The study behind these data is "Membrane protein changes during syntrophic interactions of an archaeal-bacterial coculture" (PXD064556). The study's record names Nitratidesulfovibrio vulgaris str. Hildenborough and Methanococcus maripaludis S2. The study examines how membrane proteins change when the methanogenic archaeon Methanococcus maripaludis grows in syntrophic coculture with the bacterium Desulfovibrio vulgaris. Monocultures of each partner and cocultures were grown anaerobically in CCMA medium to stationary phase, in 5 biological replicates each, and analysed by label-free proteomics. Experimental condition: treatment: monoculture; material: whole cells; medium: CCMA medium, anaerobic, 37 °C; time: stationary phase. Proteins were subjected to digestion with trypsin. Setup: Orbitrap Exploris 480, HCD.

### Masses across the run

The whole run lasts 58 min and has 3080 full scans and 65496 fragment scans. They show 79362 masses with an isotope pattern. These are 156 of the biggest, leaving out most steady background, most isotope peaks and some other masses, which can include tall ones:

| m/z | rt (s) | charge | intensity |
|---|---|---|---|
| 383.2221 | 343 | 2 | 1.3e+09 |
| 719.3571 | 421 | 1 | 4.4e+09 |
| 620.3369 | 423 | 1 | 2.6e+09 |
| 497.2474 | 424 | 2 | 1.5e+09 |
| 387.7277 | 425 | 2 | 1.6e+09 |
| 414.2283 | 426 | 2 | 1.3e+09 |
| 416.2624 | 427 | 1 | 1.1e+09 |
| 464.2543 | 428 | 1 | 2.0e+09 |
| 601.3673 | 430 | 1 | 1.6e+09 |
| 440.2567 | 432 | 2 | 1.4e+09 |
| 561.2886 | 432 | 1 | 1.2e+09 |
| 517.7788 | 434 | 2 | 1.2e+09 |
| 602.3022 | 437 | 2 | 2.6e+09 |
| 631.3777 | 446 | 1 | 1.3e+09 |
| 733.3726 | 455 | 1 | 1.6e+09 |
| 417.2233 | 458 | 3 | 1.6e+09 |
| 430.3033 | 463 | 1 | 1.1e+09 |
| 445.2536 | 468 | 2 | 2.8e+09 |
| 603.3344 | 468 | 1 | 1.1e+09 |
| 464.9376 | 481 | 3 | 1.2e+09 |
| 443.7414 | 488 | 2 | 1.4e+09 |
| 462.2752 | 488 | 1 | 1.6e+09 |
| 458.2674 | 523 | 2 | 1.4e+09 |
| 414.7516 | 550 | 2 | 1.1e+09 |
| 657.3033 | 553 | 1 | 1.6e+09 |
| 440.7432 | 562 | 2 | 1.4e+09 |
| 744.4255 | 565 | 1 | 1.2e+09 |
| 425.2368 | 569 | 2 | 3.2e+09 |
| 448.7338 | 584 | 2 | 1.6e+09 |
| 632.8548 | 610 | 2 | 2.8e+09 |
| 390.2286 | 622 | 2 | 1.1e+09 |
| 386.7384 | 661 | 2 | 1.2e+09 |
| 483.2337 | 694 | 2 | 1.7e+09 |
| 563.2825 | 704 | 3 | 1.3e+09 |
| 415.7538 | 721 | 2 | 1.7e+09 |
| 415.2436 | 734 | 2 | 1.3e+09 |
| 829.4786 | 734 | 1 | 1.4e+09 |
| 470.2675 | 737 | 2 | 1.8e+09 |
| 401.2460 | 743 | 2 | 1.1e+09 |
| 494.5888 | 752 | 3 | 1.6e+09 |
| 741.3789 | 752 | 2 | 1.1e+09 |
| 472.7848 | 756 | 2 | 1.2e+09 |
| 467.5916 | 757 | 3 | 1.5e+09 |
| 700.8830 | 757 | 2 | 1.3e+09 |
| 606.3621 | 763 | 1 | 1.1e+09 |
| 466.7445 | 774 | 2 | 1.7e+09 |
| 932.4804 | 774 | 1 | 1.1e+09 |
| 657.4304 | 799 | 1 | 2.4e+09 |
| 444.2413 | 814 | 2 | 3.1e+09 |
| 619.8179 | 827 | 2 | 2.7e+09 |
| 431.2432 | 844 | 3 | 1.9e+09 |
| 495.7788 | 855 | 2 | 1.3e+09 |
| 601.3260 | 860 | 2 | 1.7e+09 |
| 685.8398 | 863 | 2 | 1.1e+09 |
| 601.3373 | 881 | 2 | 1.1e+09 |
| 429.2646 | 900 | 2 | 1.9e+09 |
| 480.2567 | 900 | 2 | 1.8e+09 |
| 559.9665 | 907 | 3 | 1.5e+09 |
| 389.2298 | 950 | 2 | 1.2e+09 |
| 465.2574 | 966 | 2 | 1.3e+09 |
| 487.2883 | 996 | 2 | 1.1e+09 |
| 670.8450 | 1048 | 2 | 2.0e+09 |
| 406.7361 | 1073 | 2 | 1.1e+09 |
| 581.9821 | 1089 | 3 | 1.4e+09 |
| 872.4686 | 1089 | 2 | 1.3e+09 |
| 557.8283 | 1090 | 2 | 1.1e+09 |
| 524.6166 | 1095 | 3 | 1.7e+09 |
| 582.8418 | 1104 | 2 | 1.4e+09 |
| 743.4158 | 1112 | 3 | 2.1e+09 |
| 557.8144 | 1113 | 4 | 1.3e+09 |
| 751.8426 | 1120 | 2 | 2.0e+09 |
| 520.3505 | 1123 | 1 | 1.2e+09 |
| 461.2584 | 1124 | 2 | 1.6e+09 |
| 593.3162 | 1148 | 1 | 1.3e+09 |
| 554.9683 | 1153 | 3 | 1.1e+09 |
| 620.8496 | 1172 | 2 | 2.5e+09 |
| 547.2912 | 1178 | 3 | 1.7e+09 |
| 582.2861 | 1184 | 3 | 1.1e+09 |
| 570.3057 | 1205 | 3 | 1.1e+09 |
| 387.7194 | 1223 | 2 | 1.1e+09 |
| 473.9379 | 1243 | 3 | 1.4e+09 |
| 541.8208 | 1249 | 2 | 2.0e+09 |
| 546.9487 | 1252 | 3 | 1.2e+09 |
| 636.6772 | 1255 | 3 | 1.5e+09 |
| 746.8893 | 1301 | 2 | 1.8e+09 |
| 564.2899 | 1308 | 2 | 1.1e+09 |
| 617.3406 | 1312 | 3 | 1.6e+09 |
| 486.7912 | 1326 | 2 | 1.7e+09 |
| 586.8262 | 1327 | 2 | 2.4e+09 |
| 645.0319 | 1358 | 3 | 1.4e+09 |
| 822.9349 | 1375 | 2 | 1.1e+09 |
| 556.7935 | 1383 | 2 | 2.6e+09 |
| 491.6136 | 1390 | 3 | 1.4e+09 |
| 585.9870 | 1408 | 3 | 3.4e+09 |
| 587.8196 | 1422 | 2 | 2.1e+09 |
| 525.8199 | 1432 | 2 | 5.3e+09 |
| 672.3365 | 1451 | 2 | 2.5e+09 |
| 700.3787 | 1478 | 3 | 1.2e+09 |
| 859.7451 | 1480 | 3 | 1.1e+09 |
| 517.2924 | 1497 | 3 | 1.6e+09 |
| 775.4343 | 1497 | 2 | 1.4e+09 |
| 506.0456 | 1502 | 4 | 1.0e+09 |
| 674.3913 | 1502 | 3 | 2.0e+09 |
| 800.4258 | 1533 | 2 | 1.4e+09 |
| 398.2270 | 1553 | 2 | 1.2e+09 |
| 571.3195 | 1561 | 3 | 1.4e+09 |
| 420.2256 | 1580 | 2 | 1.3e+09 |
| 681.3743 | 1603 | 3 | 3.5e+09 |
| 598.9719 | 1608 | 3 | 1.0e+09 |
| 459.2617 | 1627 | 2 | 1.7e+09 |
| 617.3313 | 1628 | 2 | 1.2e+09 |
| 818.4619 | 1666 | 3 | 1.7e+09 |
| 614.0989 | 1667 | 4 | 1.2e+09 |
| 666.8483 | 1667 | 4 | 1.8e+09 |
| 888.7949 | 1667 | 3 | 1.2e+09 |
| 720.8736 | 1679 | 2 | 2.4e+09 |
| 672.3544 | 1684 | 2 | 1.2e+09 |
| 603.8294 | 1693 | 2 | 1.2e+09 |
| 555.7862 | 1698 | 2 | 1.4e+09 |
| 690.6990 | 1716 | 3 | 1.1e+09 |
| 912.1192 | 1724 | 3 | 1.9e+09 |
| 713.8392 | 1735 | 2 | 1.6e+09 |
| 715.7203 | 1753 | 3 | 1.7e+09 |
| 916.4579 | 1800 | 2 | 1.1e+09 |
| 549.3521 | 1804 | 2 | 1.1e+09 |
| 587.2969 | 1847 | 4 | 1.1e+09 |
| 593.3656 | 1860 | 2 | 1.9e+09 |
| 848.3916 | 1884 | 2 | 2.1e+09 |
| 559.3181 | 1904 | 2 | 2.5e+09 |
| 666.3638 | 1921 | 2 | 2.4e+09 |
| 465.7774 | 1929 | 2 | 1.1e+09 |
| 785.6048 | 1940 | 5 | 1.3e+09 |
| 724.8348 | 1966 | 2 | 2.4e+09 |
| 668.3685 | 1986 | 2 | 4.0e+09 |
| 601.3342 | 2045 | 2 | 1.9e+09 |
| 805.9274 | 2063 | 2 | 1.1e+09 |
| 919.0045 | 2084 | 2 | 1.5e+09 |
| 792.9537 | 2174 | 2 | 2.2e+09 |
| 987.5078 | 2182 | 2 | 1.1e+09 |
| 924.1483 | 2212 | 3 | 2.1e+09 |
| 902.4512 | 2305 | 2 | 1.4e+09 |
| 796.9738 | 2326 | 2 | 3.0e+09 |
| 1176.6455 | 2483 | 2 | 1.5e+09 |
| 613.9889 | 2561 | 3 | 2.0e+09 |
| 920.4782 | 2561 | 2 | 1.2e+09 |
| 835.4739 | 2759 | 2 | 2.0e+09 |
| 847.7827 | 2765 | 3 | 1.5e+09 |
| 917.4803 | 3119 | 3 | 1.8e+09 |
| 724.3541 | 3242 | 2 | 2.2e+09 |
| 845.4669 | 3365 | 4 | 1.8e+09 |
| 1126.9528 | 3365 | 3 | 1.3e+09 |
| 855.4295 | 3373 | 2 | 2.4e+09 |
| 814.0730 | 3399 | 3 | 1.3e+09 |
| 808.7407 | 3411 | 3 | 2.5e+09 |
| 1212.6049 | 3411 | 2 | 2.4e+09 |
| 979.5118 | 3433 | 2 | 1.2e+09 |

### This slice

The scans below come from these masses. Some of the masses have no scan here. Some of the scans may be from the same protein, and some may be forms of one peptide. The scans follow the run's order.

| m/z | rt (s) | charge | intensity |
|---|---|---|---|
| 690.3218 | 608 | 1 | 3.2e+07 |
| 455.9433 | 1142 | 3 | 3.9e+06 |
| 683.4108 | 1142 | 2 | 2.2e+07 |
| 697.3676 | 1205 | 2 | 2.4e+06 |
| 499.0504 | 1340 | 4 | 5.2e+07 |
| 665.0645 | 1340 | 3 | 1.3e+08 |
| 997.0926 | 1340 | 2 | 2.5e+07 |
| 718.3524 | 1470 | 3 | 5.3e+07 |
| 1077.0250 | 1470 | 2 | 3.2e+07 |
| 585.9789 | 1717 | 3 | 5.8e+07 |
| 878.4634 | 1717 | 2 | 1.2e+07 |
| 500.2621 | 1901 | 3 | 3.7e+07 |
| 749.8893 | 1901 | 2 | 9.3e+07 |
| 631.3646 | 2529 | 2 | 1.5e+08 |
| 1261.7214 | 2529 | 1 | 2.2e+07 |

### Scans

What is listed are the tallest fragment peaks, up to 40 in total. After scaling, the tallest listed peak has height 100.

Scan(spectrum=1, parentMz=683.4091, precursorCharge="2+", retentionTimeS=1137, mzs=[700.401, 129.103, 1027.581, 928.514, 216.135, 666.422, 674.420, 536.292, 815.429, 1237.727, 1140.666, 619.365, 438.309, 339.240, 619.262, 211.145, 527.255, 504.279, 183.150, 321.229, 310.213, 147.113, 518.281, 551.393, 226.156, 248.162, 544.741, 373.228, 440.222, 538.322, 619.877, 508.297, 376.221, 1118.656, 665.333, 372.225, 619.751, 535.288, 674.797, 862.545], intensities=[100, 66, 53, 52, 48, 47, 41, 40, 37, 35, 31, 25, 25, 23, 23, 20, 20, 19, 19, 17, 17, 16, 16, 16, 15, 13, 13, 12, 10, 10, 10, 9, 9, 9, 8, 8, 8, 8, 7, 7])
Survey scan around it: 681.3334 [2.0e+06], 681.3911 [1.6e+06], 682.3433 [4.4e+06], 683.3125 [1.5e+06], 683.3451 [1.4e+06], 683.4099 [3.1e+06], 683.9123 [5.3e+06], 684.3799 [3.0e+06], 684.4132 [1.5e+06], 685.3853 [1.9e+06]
Ions assigned:
  129.103 y1-H2O
  147.113 y1
  183.150 internal PI-CO
  211.145 internal PI
  226.156 b2
  248.162 y2
  310.213 internal PIV
  321.229 b3-H2O
  339.240 b3
  376.221 y4
  438.309 b4
  504.279 y6
  538.322 internal PIVLD
  551.393 b5
  619.365 y13²⁺
  666.422 b6
  700.401 y8
  815.429 y9
  862.545 b8
  928.514 y10
  1027.581 y11
  1118.656 b12
  1140.666 y12
  1237.727 y13
Assignment: KPIVLDPVGAGATK, 99%

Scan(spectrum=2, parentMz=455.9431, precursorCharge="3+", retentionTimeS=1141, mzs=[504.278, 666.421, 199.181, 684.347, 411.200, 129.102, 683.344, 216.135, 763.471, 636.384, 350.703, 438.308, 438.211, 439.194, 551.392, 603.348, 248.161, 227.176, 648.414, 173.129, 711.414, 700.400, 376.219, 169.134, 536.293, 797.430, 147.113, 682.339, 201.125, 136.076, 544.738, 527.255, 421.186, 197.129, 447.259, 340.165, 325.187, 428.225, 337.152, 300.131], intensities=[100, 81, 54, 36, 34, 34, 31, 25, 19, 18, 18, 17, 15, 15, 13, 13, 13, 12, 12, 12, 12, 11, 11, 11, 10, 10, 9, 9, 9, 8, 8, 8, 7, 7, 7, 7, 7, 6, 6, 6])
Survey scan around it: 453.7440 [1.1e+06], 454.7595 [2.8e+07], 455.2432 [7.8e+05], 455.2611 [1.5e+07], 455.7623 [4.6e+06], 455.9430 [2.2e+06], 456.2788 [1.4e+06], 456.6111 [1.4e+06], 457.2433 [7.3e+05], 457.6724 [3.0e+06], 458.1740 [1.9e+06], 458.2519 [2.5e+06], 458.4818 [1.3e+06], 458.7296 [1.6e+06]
Same neutral mass as scan 1, at another charge and at about the same time. Shared peaks include scan 1's b4, b5, b6, y1, y2, y4, y6 and y8.
Ions assigned:
  129.102 y1-H2O
  147.113 y1
  169.134 internal PV-CO
  197.129 internal PV
  248.161 y2
  325.187 internal PVGA
  350.703 y8²⁺
  376.219 y4
  438.308 b4
  447.259 y5
  504.278 y6
  551.392 b5
  603.348 y7
  648.414 b6-H2O
  666.421 b6
  700.400 y8
  763.471 b7
Assignment: KPIVLDPVGAGATK, 99%

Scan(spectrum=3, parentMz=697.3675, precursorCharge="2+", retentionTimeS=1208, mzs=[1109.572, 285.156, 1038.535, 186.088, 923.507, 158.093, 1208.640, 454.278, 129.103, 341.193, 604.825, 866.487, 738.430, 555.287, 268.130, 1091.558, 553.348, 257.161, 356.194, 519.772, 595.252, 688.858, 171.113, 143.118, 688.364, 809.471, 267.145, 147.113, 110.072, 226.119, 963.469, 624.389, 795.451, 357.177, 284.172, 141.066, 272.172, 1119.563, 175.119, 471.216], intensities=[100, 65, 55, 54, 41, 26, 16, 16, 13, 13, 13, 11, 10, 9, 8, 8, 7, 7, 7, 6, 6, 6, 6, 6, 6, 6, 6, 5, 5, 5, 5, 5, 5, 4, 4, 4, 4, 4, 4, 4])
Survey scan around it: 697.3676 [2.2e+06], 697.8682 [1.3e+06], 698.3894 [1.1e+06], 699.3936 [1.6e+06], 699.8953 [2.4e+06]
Ions assigned:
  129.103 y1-H2O
  143.118 imm. K(ac)
  147.113 y1
  257.161 a3
  267.145 b3-H2O
  268.130 b3-NH3
  285.156 b3
  356.194 b4
  471.216 b5
  519.772 y10²⁺
  555.287 y11²⁺
  688.364 parent-H2O²⁺
  688.858 parent-NH3²⁺
  795.451 y7
  866.487 y8
  923.507 y9
  1038.535 y10
  1091.558 y11-H2O
  1109.572 y11
Assignment: GGK[Acetyl]ADGASIATYLK, 75%

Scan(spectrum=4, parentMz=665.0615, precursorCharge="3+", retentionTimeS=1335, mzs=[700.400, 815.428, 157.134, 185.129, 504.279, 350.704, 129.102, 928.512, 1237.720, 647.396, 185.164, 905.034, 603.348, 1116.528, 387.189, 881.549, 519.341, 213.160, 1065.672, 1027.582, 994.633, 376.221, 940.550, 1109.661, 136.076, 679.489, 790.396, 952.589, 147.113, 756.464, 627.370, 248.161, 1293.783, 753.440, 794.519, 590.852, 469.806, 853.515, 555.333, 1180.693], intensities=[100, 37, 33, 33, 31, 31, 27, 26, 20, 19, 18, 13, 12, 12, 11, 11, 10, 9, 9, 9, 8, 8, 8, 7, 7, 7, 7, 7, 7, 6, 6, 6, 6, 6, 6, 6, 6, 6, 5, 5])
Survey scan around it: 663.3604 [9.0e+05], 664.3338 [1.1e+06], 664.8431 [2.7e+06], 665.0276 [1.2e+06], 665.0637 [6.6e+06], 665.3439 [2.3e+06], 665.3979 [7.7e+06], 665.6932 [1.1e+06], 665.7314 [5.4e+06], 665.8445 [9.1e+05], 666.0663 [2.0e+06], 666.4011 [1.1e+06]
Compared with scan 2, this peptide measures about 627.36 Da heavier. Recurring here: scan 2's y1, y2, y4, y6, y7, y8 and y8²⁺. Moved by the same mass: scan 2's b4 to 1065.672 (b10 here), b6 to 1293.783 (b12 here).
Ions assigned:
  129.102 y1-H2O
  147.113 y1
  157.134 a2
  185.129 b2
  185.164 internal IV-CO
  213.160 internal IV
  248.161 y2
  350.704 y8²⁺
  376.221 y4
  387.189 b4
  504.279 y6
  603.348 y7
  627.370 y19³⁺
  647.396 b12²⁺
  700.400 y8
  756.464 b7
  815.428 y9
  853.515 b8
  905.034 y18²⁺
  928.512 y10
  940.550 y19²⁺
  1027.582 y11
  1065.672 b10
  1237.720 y13
  1293.783 b12
Assignment: IASDLKKPIVLDPVGAGATK, 99%

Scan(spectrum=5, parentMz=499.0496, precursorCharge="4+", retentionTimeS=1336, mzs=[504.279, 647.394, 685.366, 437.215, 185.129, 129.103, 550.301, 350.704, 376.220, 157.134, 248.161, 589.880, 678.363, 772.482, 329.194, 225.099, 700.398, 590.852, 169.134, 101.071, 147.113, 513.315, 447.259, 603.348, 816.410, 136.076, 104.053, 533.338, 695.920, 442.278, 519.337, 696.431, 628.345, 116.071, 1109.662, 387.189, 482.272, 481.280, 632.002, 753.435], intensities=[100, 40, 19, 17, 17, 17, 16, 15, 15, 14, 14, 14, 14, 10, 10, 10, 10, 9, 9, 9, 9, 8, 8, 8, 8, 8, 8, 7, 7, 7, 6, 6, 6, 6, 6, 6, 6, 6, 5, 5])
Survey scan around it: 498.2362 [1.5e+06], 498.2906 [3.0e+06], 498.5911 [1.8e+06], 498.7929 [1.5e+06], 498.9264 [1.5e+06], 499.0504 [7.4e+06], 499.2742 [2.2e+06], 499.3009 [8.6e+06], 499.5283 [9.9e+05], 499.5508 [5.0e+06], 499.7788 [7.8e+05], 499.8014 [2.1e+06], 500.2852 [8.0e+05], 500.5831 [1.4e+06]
Same neutral mass as scan 4, at another charge and at about the same time. Shared peaks include that scan's b12²⁺, y1, y2, y4, y6, y7, y8 and y8²⁺.
Ions assigned:
  116.071 y2-NH3²⁺
  129.103 y1-H2O
  147.113 y1
  157.134 a2
  185.129 b2
  248.161 y2
  350.704 y8²⁺
  376.220 y4
  387.189 b4
  447.259 y5
  504.279 y6
  533.338 b10²⁺
  589.880 b11²⁺
  603.348 y7
  647.394 b12²⁺
  695.920 b13²⁺
  700.398 y8
Assignment: IASDLKKPIVLDPVGAGATK, 99%

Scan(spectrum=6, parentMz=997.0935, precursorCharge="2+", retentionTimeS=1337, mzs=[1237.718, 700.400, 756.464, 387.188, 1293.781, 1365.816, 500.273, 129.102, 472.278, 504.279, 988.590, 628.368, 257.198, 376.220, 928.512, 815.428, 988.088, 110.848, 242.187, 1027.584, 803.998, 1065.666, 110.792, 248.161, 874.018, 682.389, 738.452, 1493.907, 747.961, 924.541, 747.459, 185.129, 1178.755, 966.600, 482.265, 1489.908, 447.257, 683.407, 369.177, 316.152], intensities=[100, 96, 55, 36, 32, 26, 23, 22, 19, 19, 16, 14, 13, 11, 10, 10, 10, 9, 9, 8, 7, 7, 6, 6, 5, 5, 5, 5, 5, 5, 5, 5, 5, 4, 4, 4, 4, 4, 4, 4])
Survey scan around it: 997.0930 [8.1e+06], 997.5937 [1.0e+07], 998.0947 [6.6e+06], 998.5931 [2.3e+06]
The same neutral mass as scan 5, at another charge and at about the same time. Shared peaks include scan 5's b2, b4, y2, y4, y5, y6 and y8.
Ions assigned:
  129.102 y1-H2O
  185.129 b2
  242.187 internal LK
  248.161 y2
  257.198 internal KK
  316.152 internal SDL
  369.177 b4-H2O
  376.220 y4
  387.188 b4
  447.257 y5
  472.278 a5
  482.265 b5-H2O
  500.273 b5
  504.279 y6
  628.368 b6
  682.389 y8-H2O
  683.407 y14²⁺
  700.400 y8
  738.452 b7-H2O
  747.459 y15²⁺
  747.961 y15²⁺+i
  756.464 b7
  803.998 y16²⁺
  815.428 y9
  928.512 y10
  966.600 b9
  988.088 parent-H2O²⁺
  988.590 parent-H2O²⁺+i
  1027.584 y11
  1065.666 b10
  1178.755 b11
  1237.718 y13
  1293.781 b12
  1365.816 y14
  1489.908 b14
  1493.907 y15
Assignment: IASDLKKPIVLDPVGAGATK, 99%

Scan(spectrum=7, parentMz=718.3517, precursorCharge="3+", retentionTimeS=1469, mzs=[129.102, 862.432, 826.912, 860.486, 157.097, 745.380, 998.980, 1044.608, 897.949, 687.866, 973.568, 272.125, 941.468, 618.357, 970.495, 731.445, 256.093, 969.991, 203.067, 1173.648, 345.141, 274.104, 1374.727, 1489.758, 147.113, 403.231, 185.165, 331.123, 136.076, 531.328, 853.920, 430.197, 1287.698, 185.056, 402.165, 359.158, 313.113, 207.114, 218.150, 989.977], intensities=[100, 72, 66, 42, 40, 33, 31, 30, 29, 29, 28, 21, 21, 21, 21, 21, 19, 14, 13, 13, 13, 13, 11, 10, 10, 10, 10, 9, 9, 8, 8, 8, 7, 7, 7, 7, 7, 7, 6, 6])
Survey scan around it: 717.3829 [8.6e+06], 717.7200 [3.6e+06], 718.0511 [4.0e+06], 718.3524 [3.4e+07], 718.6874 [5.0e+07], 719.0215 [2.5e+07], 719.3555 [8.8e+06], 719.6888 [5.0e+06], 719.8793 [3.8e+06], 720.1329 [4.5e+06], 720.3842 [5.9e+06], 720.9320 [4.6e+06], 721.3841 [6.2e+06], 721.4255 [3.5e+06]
Ions assigned:
  129.102 a2
  136.076 imm. Y
  147.113 y1
  157.097 b2
  185.056 internal DS-H2O
  203.067 internal DS
  218.150 y2
  256.093 internal DSA-H2O
  272.125 b3
  274.104 internal DSA
  313.113 internal SNE-H2O
  331.123 internal SNE
  345.141 internal DSAA
  359.158 b4
  402.165 internal SNEA
  403.231 y4
  430.197 b5
  531.328 y5
  618.357 y6
  687.866 y13²⁺
  731.445 y7
  745.380 y14²⁺
  826.912 y15²⁺
  853.920 y16-NH3²⁺
  860.486 y8
  862.432 y16²⁺
  897.949 y17²⁺
  941.468 y18²⁺
  973.568 y9
  989.977 y19-H2O²⁺
  998.980 y19²⁺
  1044.608 y10
  1173.648 y11
  1287.698 y12
  1374.727 y13
  1489.758 y14
Assignment: GVDSAAYDSNEAIELSKNAAK, 99%

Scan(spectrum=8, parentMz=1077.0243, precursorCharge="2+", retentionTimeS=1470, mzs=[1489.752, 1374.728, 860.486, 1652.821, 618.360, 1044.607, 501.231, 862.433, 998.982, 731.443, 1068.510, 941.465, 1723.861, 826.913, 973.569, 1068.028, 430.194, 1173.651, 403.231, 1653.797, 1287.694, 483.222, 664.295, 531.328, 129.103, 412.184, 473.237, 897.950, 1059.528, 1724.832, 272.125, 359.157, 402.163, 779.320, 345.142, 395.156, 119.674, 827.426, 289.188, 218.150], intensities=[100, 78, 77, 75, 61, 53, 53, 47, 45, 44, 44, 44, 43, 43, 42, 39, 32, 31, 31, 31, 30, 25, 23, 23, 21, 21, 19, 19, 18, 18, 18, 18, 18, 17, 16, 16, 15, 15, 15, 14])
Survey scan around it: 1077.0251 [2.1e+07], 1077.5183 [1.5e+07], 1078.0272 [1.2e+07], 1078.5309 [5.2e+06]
The same neutral mass as scan 7, at another charge and at about the same time. Shared peaks include scan 7's y12, y13, y14, y15²⁺, y16²⁺, y17²⁺, y18²⁺ and y19²⁺.
Ions assigned:
  129.103 a2
  218.150 y2
  272.125 b3
  289.188 y3
  345.142 internal DSAA
  359.157 b4
  402.163 internal SNEA
  403.231 y4
  412.184 b5-H2O
  430.194 b5
  473.237 a6
  483.222 b6-H2O
  501.231 b6
  531.328 y5
  618.360 y6
  664.295 b7
  731.443 y7
  779.320 b8
  826.913 y15²⁺
  860.486 y8
  862.433 y16²⁺
  897.950 y17²⁺
  941.465 y18²⁺
  973.569 y9
  998.982 y19²⁺
  1044.607 y10
  1068.028 parent-H2O²⁺
  1068.510 parent-NH3²⁺
  1173.651 y11
  1287.694 y12
  1374.728 y13
  1489.752 y14
  1652.821 y15
  1723.861 y16
Assignment: GVDSAAYDSNEAIELSKNAAK, 99%

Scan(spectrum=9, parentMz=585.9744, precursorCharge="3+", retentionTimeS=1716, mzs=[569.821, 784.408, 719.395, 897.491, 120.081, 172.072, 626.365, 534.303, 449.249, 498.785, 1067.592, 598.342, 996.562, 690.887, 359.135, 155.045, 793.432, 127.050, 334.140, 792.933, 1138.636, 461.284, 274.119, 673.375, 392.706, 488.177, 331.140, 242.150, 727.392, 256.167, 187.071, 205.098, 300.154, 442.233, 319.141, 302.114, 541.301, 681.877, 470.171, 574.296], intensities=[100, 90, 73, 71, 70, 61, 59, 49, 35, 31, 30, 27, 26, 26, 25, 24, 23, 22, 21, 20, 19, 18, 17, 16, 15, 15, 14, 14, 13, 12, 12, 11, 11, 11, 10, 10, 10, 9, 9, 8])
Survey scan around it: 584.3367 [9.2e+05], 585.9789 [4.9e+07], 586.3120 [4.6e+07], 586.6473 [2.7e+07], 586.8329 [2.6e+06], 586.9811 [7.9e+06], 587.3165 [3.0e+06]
Ions assigned:
  120.081 imm. F
  155.045 b2-NH3
  172.072 b2
  187.071 internal GE
  205.098 internal FG
  242.150 internal AAV
  256.167 internal IAA
  300.154 internal GEI
  302.114 b3-NH3
  319.141 b3
  334.140 internal FGE
  359.135 b4-NH3
  392.706 y7²⁺
  449.249 y8²⁺
  461.284 y4
  488.177 b5-NH3
  498.785 y9²⁺
  534.303 y10²⁺
  569.821 y11²⁺
  598.342 y5
  626.365 y12²⁺
  681.877 y13-H2O²⁺
  690.887 y13²⁺
  719.395 y14²⁺
  727.392 y6
  784.408 y7
  792.933 y15²⁺
  793.432 y15²⁺+i
  897.491 y8
  996.562 y9
  1067.592 y10
  1138.636 y11
Assignment: GNFGEIAAVLGEHGKTR, 90%

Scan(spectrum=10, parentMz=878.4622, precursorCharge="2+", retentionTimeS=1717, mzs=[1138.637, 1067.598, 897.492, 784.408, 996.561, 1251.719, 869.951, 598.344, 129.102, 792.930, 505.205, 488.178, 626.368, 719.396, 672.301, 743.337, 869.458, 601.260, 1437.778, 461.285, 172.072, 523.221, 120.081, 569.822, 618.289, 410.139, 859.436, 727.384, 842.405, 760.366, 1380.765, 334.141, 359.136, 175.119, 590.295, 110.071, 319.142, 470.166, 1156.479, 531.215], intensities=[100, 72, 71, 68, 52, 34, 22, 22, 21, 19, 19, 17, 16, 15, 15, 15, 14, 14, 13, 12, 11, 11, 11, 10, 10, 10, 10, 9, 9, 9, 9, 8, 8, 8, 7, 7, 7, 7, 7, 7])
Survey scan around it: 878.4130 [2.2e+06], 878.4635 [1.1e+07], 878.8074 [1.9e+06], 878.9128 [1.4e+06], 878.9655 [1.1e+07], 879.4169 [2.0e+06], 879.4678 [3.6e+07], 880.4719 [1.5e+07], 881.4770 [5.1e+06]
The same neutral mass as scan 9, in a different charge state and at about the same time. Recurring here: that scan's y8, y9, y10, y11, y11²⁺, y12²⁺, y14²⁺ and y15²⁺.
Ions assigned:
  110.071 imm. H
  120.081 imm. F
  172.072 b2
  175.119 y1
  319.142 b3
  334.141 internal FGE
  359.136 b4-NH3
  461.285 y4
  488.178 b5-NH3
  505.205 b5
  569.822 y11²⁺
  590.295 a6
  598.344 y5
  601.260 b6-NH3
  618.289 b6
  626.368 y12²⁺
  672.301 b7-NH3
  719.396 y14²⁺
  727.384 y6
  743.337 b8-NH3
  760.366 b8
  784.408 y7
  792.930 y15²⁺
  842.405 b9-NH3
  859.436 b9
  869.458 parent-H2O²⁺
  869.951 parent-NH3²⁺
  897.492 y8
  996.561 y9
  1067.598 y10
  1138.637 y11
  1251.719 y12
  1380.765 y13
  1437.778 y14
Assignment: GNFGEIAAVLGEHGKTR, 99%

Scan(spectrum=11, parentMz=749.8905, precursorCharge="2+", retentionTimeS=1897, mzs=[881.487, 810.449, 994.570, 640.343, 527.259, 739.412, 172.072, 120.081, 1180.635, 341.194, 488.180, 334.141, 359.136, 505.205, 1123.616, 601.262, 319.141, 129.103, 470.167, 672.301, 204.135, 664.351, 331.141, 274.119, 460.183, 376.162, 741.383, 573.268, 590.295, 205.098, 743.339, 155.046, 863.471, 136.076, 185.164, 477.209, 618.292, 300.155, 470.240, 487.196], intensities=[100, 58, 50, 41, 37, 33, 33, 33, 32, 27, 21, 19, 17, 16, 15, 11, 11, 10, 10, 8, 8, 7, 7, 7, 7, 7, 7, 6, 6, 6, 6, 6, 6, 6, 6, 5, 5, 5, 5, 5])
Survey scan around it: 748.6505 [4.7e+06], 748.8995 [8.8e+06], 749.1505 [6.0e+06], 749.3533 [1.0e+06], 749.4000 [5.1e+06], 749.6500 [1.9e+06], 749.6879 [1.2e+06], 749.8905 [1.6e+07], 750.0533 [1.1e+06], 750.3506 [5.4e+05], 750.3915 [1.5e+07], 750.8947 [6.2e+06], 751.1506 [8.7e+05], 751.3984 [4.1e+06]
Relative to scan 9, the neutral mass is about 257.13 Da lighter. The peaks in common include scan 9's b2 and b3. Moved by the same mass, divided by the ion's charge: that scan's y8 to 640.343 (y6 here), y9 to 739.412 (y7 here), y10 to 810.449 (y8 here), y11 to 881.487 (y9 here), y15²⁺ to 664.351 (y13²⁺ here).
Ions assigned:
  120.081 imm. F
  129.103 y1-H2O
  155.046 b2-NH3
  172.072 b2
  204.135 y2
  205.098 internal FG
  300.155 internal GEI
  319.141 b3
  334.141 internal FGE
  341.194 y3
  359.136 b4-NH3
  376.162 b4
  470.240 y4
  477.209 a5
  487.196 b5-H2O
  488.180 b5-NH3
  505.205 b5
  527.259 y5
  590.295 a6
  601.262 b6-NH3
  618.292 b6
  640.343 y6
  664.351 y13²⁺
  672.301 b7-NH3
  739.412 y7
  743.339 b8-NH3
  810.449 y8
  863.471 y9-H2O
  881.487 y9
  994.570 y10
  1123.616 y11
  1180.635 y12
Assignment: GNFGEIAAVLGEHGK, 99%

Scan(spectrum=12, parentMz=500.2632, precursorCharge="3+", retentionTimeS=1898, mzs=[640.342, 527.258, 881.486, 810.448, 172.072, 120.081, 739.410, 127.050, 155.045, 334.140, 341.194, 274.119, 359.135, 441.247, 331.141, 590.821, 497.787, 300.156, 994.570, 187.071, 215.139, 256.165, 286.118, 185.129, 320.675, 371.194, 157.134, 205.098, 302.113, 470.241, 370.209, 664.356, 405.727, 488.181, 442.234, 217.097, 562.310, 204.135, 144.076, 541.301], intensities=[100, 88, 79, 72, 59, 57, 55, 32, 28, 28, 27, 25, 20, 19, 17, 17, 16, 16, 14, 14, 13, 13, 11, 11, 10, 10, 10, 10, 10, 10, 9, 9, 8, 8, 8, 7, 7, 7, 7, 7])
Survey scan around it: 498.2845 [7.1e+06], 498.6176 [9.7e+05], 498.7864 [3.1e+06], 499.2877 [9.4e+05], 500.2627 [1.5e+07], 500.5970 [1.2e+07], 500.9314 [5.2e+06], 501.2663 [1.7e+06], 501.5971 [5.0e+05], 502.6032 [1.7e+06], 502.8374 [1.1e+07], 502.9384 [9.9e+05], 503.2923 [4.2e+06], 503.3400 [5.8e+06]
The same neutral mass as scan 11, in a different charge state and at about the same time. Shared peaks include that scan's y4, y5, y6, y7, y8, y9, y10 and y13²⁺.
Ions assigned:
  120.081 imm. F
  144.076 a2
  155.045 b2-NH3
  157.134 internal IA-CO
  172.072 b2
  185.129 internal IA
  187.071 internal GE
  204.135 y2
  205.098 internal FG
  256.165 internal IAA
  300.156 internal GEI
  302.113 b3-NH3
  320.675 y6²⁺
  334.140 internal FGE
  341.194 y3
  359.135 b4-NH3
  370.209 y7²⁺
  371.194 internal GEIA
  405.727 y8²⁺
  441.247 y9²⁺
  470.241 y4
  488.181 b5-NH3
  497.787 y10²⁺
  527.258 y5
  562.310 y11²⁺
  590.821 y12²⁺
  640.342 y6
  664.356 y13²⁺
  739.410 y7
  810.448 y8
  881.486 y9
  994.570 y10
Assignment: GNFGEIAAVLGEHGK, 99%

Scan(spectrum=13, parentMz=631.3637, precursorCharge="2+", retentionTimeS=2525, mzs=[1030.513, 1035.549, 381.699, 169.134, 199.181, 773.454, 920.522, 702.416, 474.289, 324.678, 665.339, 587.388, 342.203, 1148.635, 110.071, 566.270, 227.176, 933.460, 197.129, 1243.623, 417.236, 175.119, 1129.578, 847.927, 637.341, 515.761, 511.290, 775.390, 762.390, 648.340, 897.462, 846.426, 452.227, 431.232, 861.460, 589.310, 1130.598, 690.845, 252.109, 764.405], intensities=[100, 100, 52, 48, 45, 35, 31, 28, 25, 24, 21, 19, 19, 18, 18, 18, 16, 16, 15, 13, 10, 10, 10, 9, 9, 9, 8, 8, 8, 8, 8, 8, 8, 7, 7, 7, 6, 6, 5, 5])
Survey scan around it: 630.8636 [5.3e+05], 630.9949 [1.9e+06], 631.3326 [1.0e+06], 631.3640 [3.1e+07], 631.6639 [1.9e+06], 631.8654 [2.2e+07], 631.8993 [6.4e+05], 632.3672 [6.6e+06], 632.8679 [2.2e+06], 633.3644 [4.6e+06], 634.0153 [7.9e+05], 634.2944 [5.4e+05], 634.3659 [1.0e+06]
Ions assigned:
  175.119 y1
  199.181 a2
  227.176 b2
  342.203 b3
  587.388 y5
  702.416 y6
  773.454 y7
  920.522 y8
  1035.549 y9
  1148.635 y10
Assignment: ILDFADISVLR, 99%

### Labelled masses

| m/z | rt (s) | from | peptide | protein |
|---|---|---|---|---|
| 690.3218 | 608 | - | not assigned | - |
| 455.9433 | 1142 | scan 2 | KPIVLDPVGAGATK | thiM |
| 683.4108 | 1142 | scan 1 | KPIVLDPVGAGATK | thiM |
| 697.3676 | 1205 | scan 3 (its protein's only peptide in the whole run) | GGK[Acetyl]ADGASIATYLK (uncertain) | a variant or close relative of Amino acid ABC transporter, periplasmic-binding protein (Q72E67), if the peptide is right (rests on one peptide) |
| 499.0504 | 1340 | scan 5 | IASDLKKPIVLDPVGAGATK | thiM |
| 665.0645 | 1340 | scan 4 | IASDLKKPIVLDPVGAGATK | thiM |
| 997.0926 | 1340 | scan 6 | IASDLKKPIVLDPVGAGATK | thiM |
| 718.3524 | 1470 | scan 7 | GVDSAAYDSNEAIELSKNAAK | thiM |
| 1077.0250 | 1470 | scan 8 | GVDSAAYDSNEAIELSKNAAK | thiM |
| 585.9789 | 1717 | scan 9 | GNFGEIAAVLGEHGKTR | thiM |
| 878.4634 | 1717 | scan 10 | GNFGEIAAVLGEHGKTR | thiM |
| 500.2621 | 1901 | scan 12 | GNFGEIAAVLGEHGK | thiM |
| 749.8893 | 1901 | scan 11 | GNFGEIAAVLGEHGK | thiM |
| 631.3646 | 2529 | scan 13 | ILDFADISVLR | thiM |
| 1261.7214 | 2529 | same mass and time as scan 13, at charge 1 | ILDFADISVLR | thiM |

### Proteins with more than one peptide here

- Scans 1, 2, 4, 5, 6, 7, 8, 9, 10, 11, 12 and 13: 6 peptides of Hydroxyethylthiazole kinase (thiM, Q6LY53). These scans cover residues 81-100 and 109-157 of its 266 residues.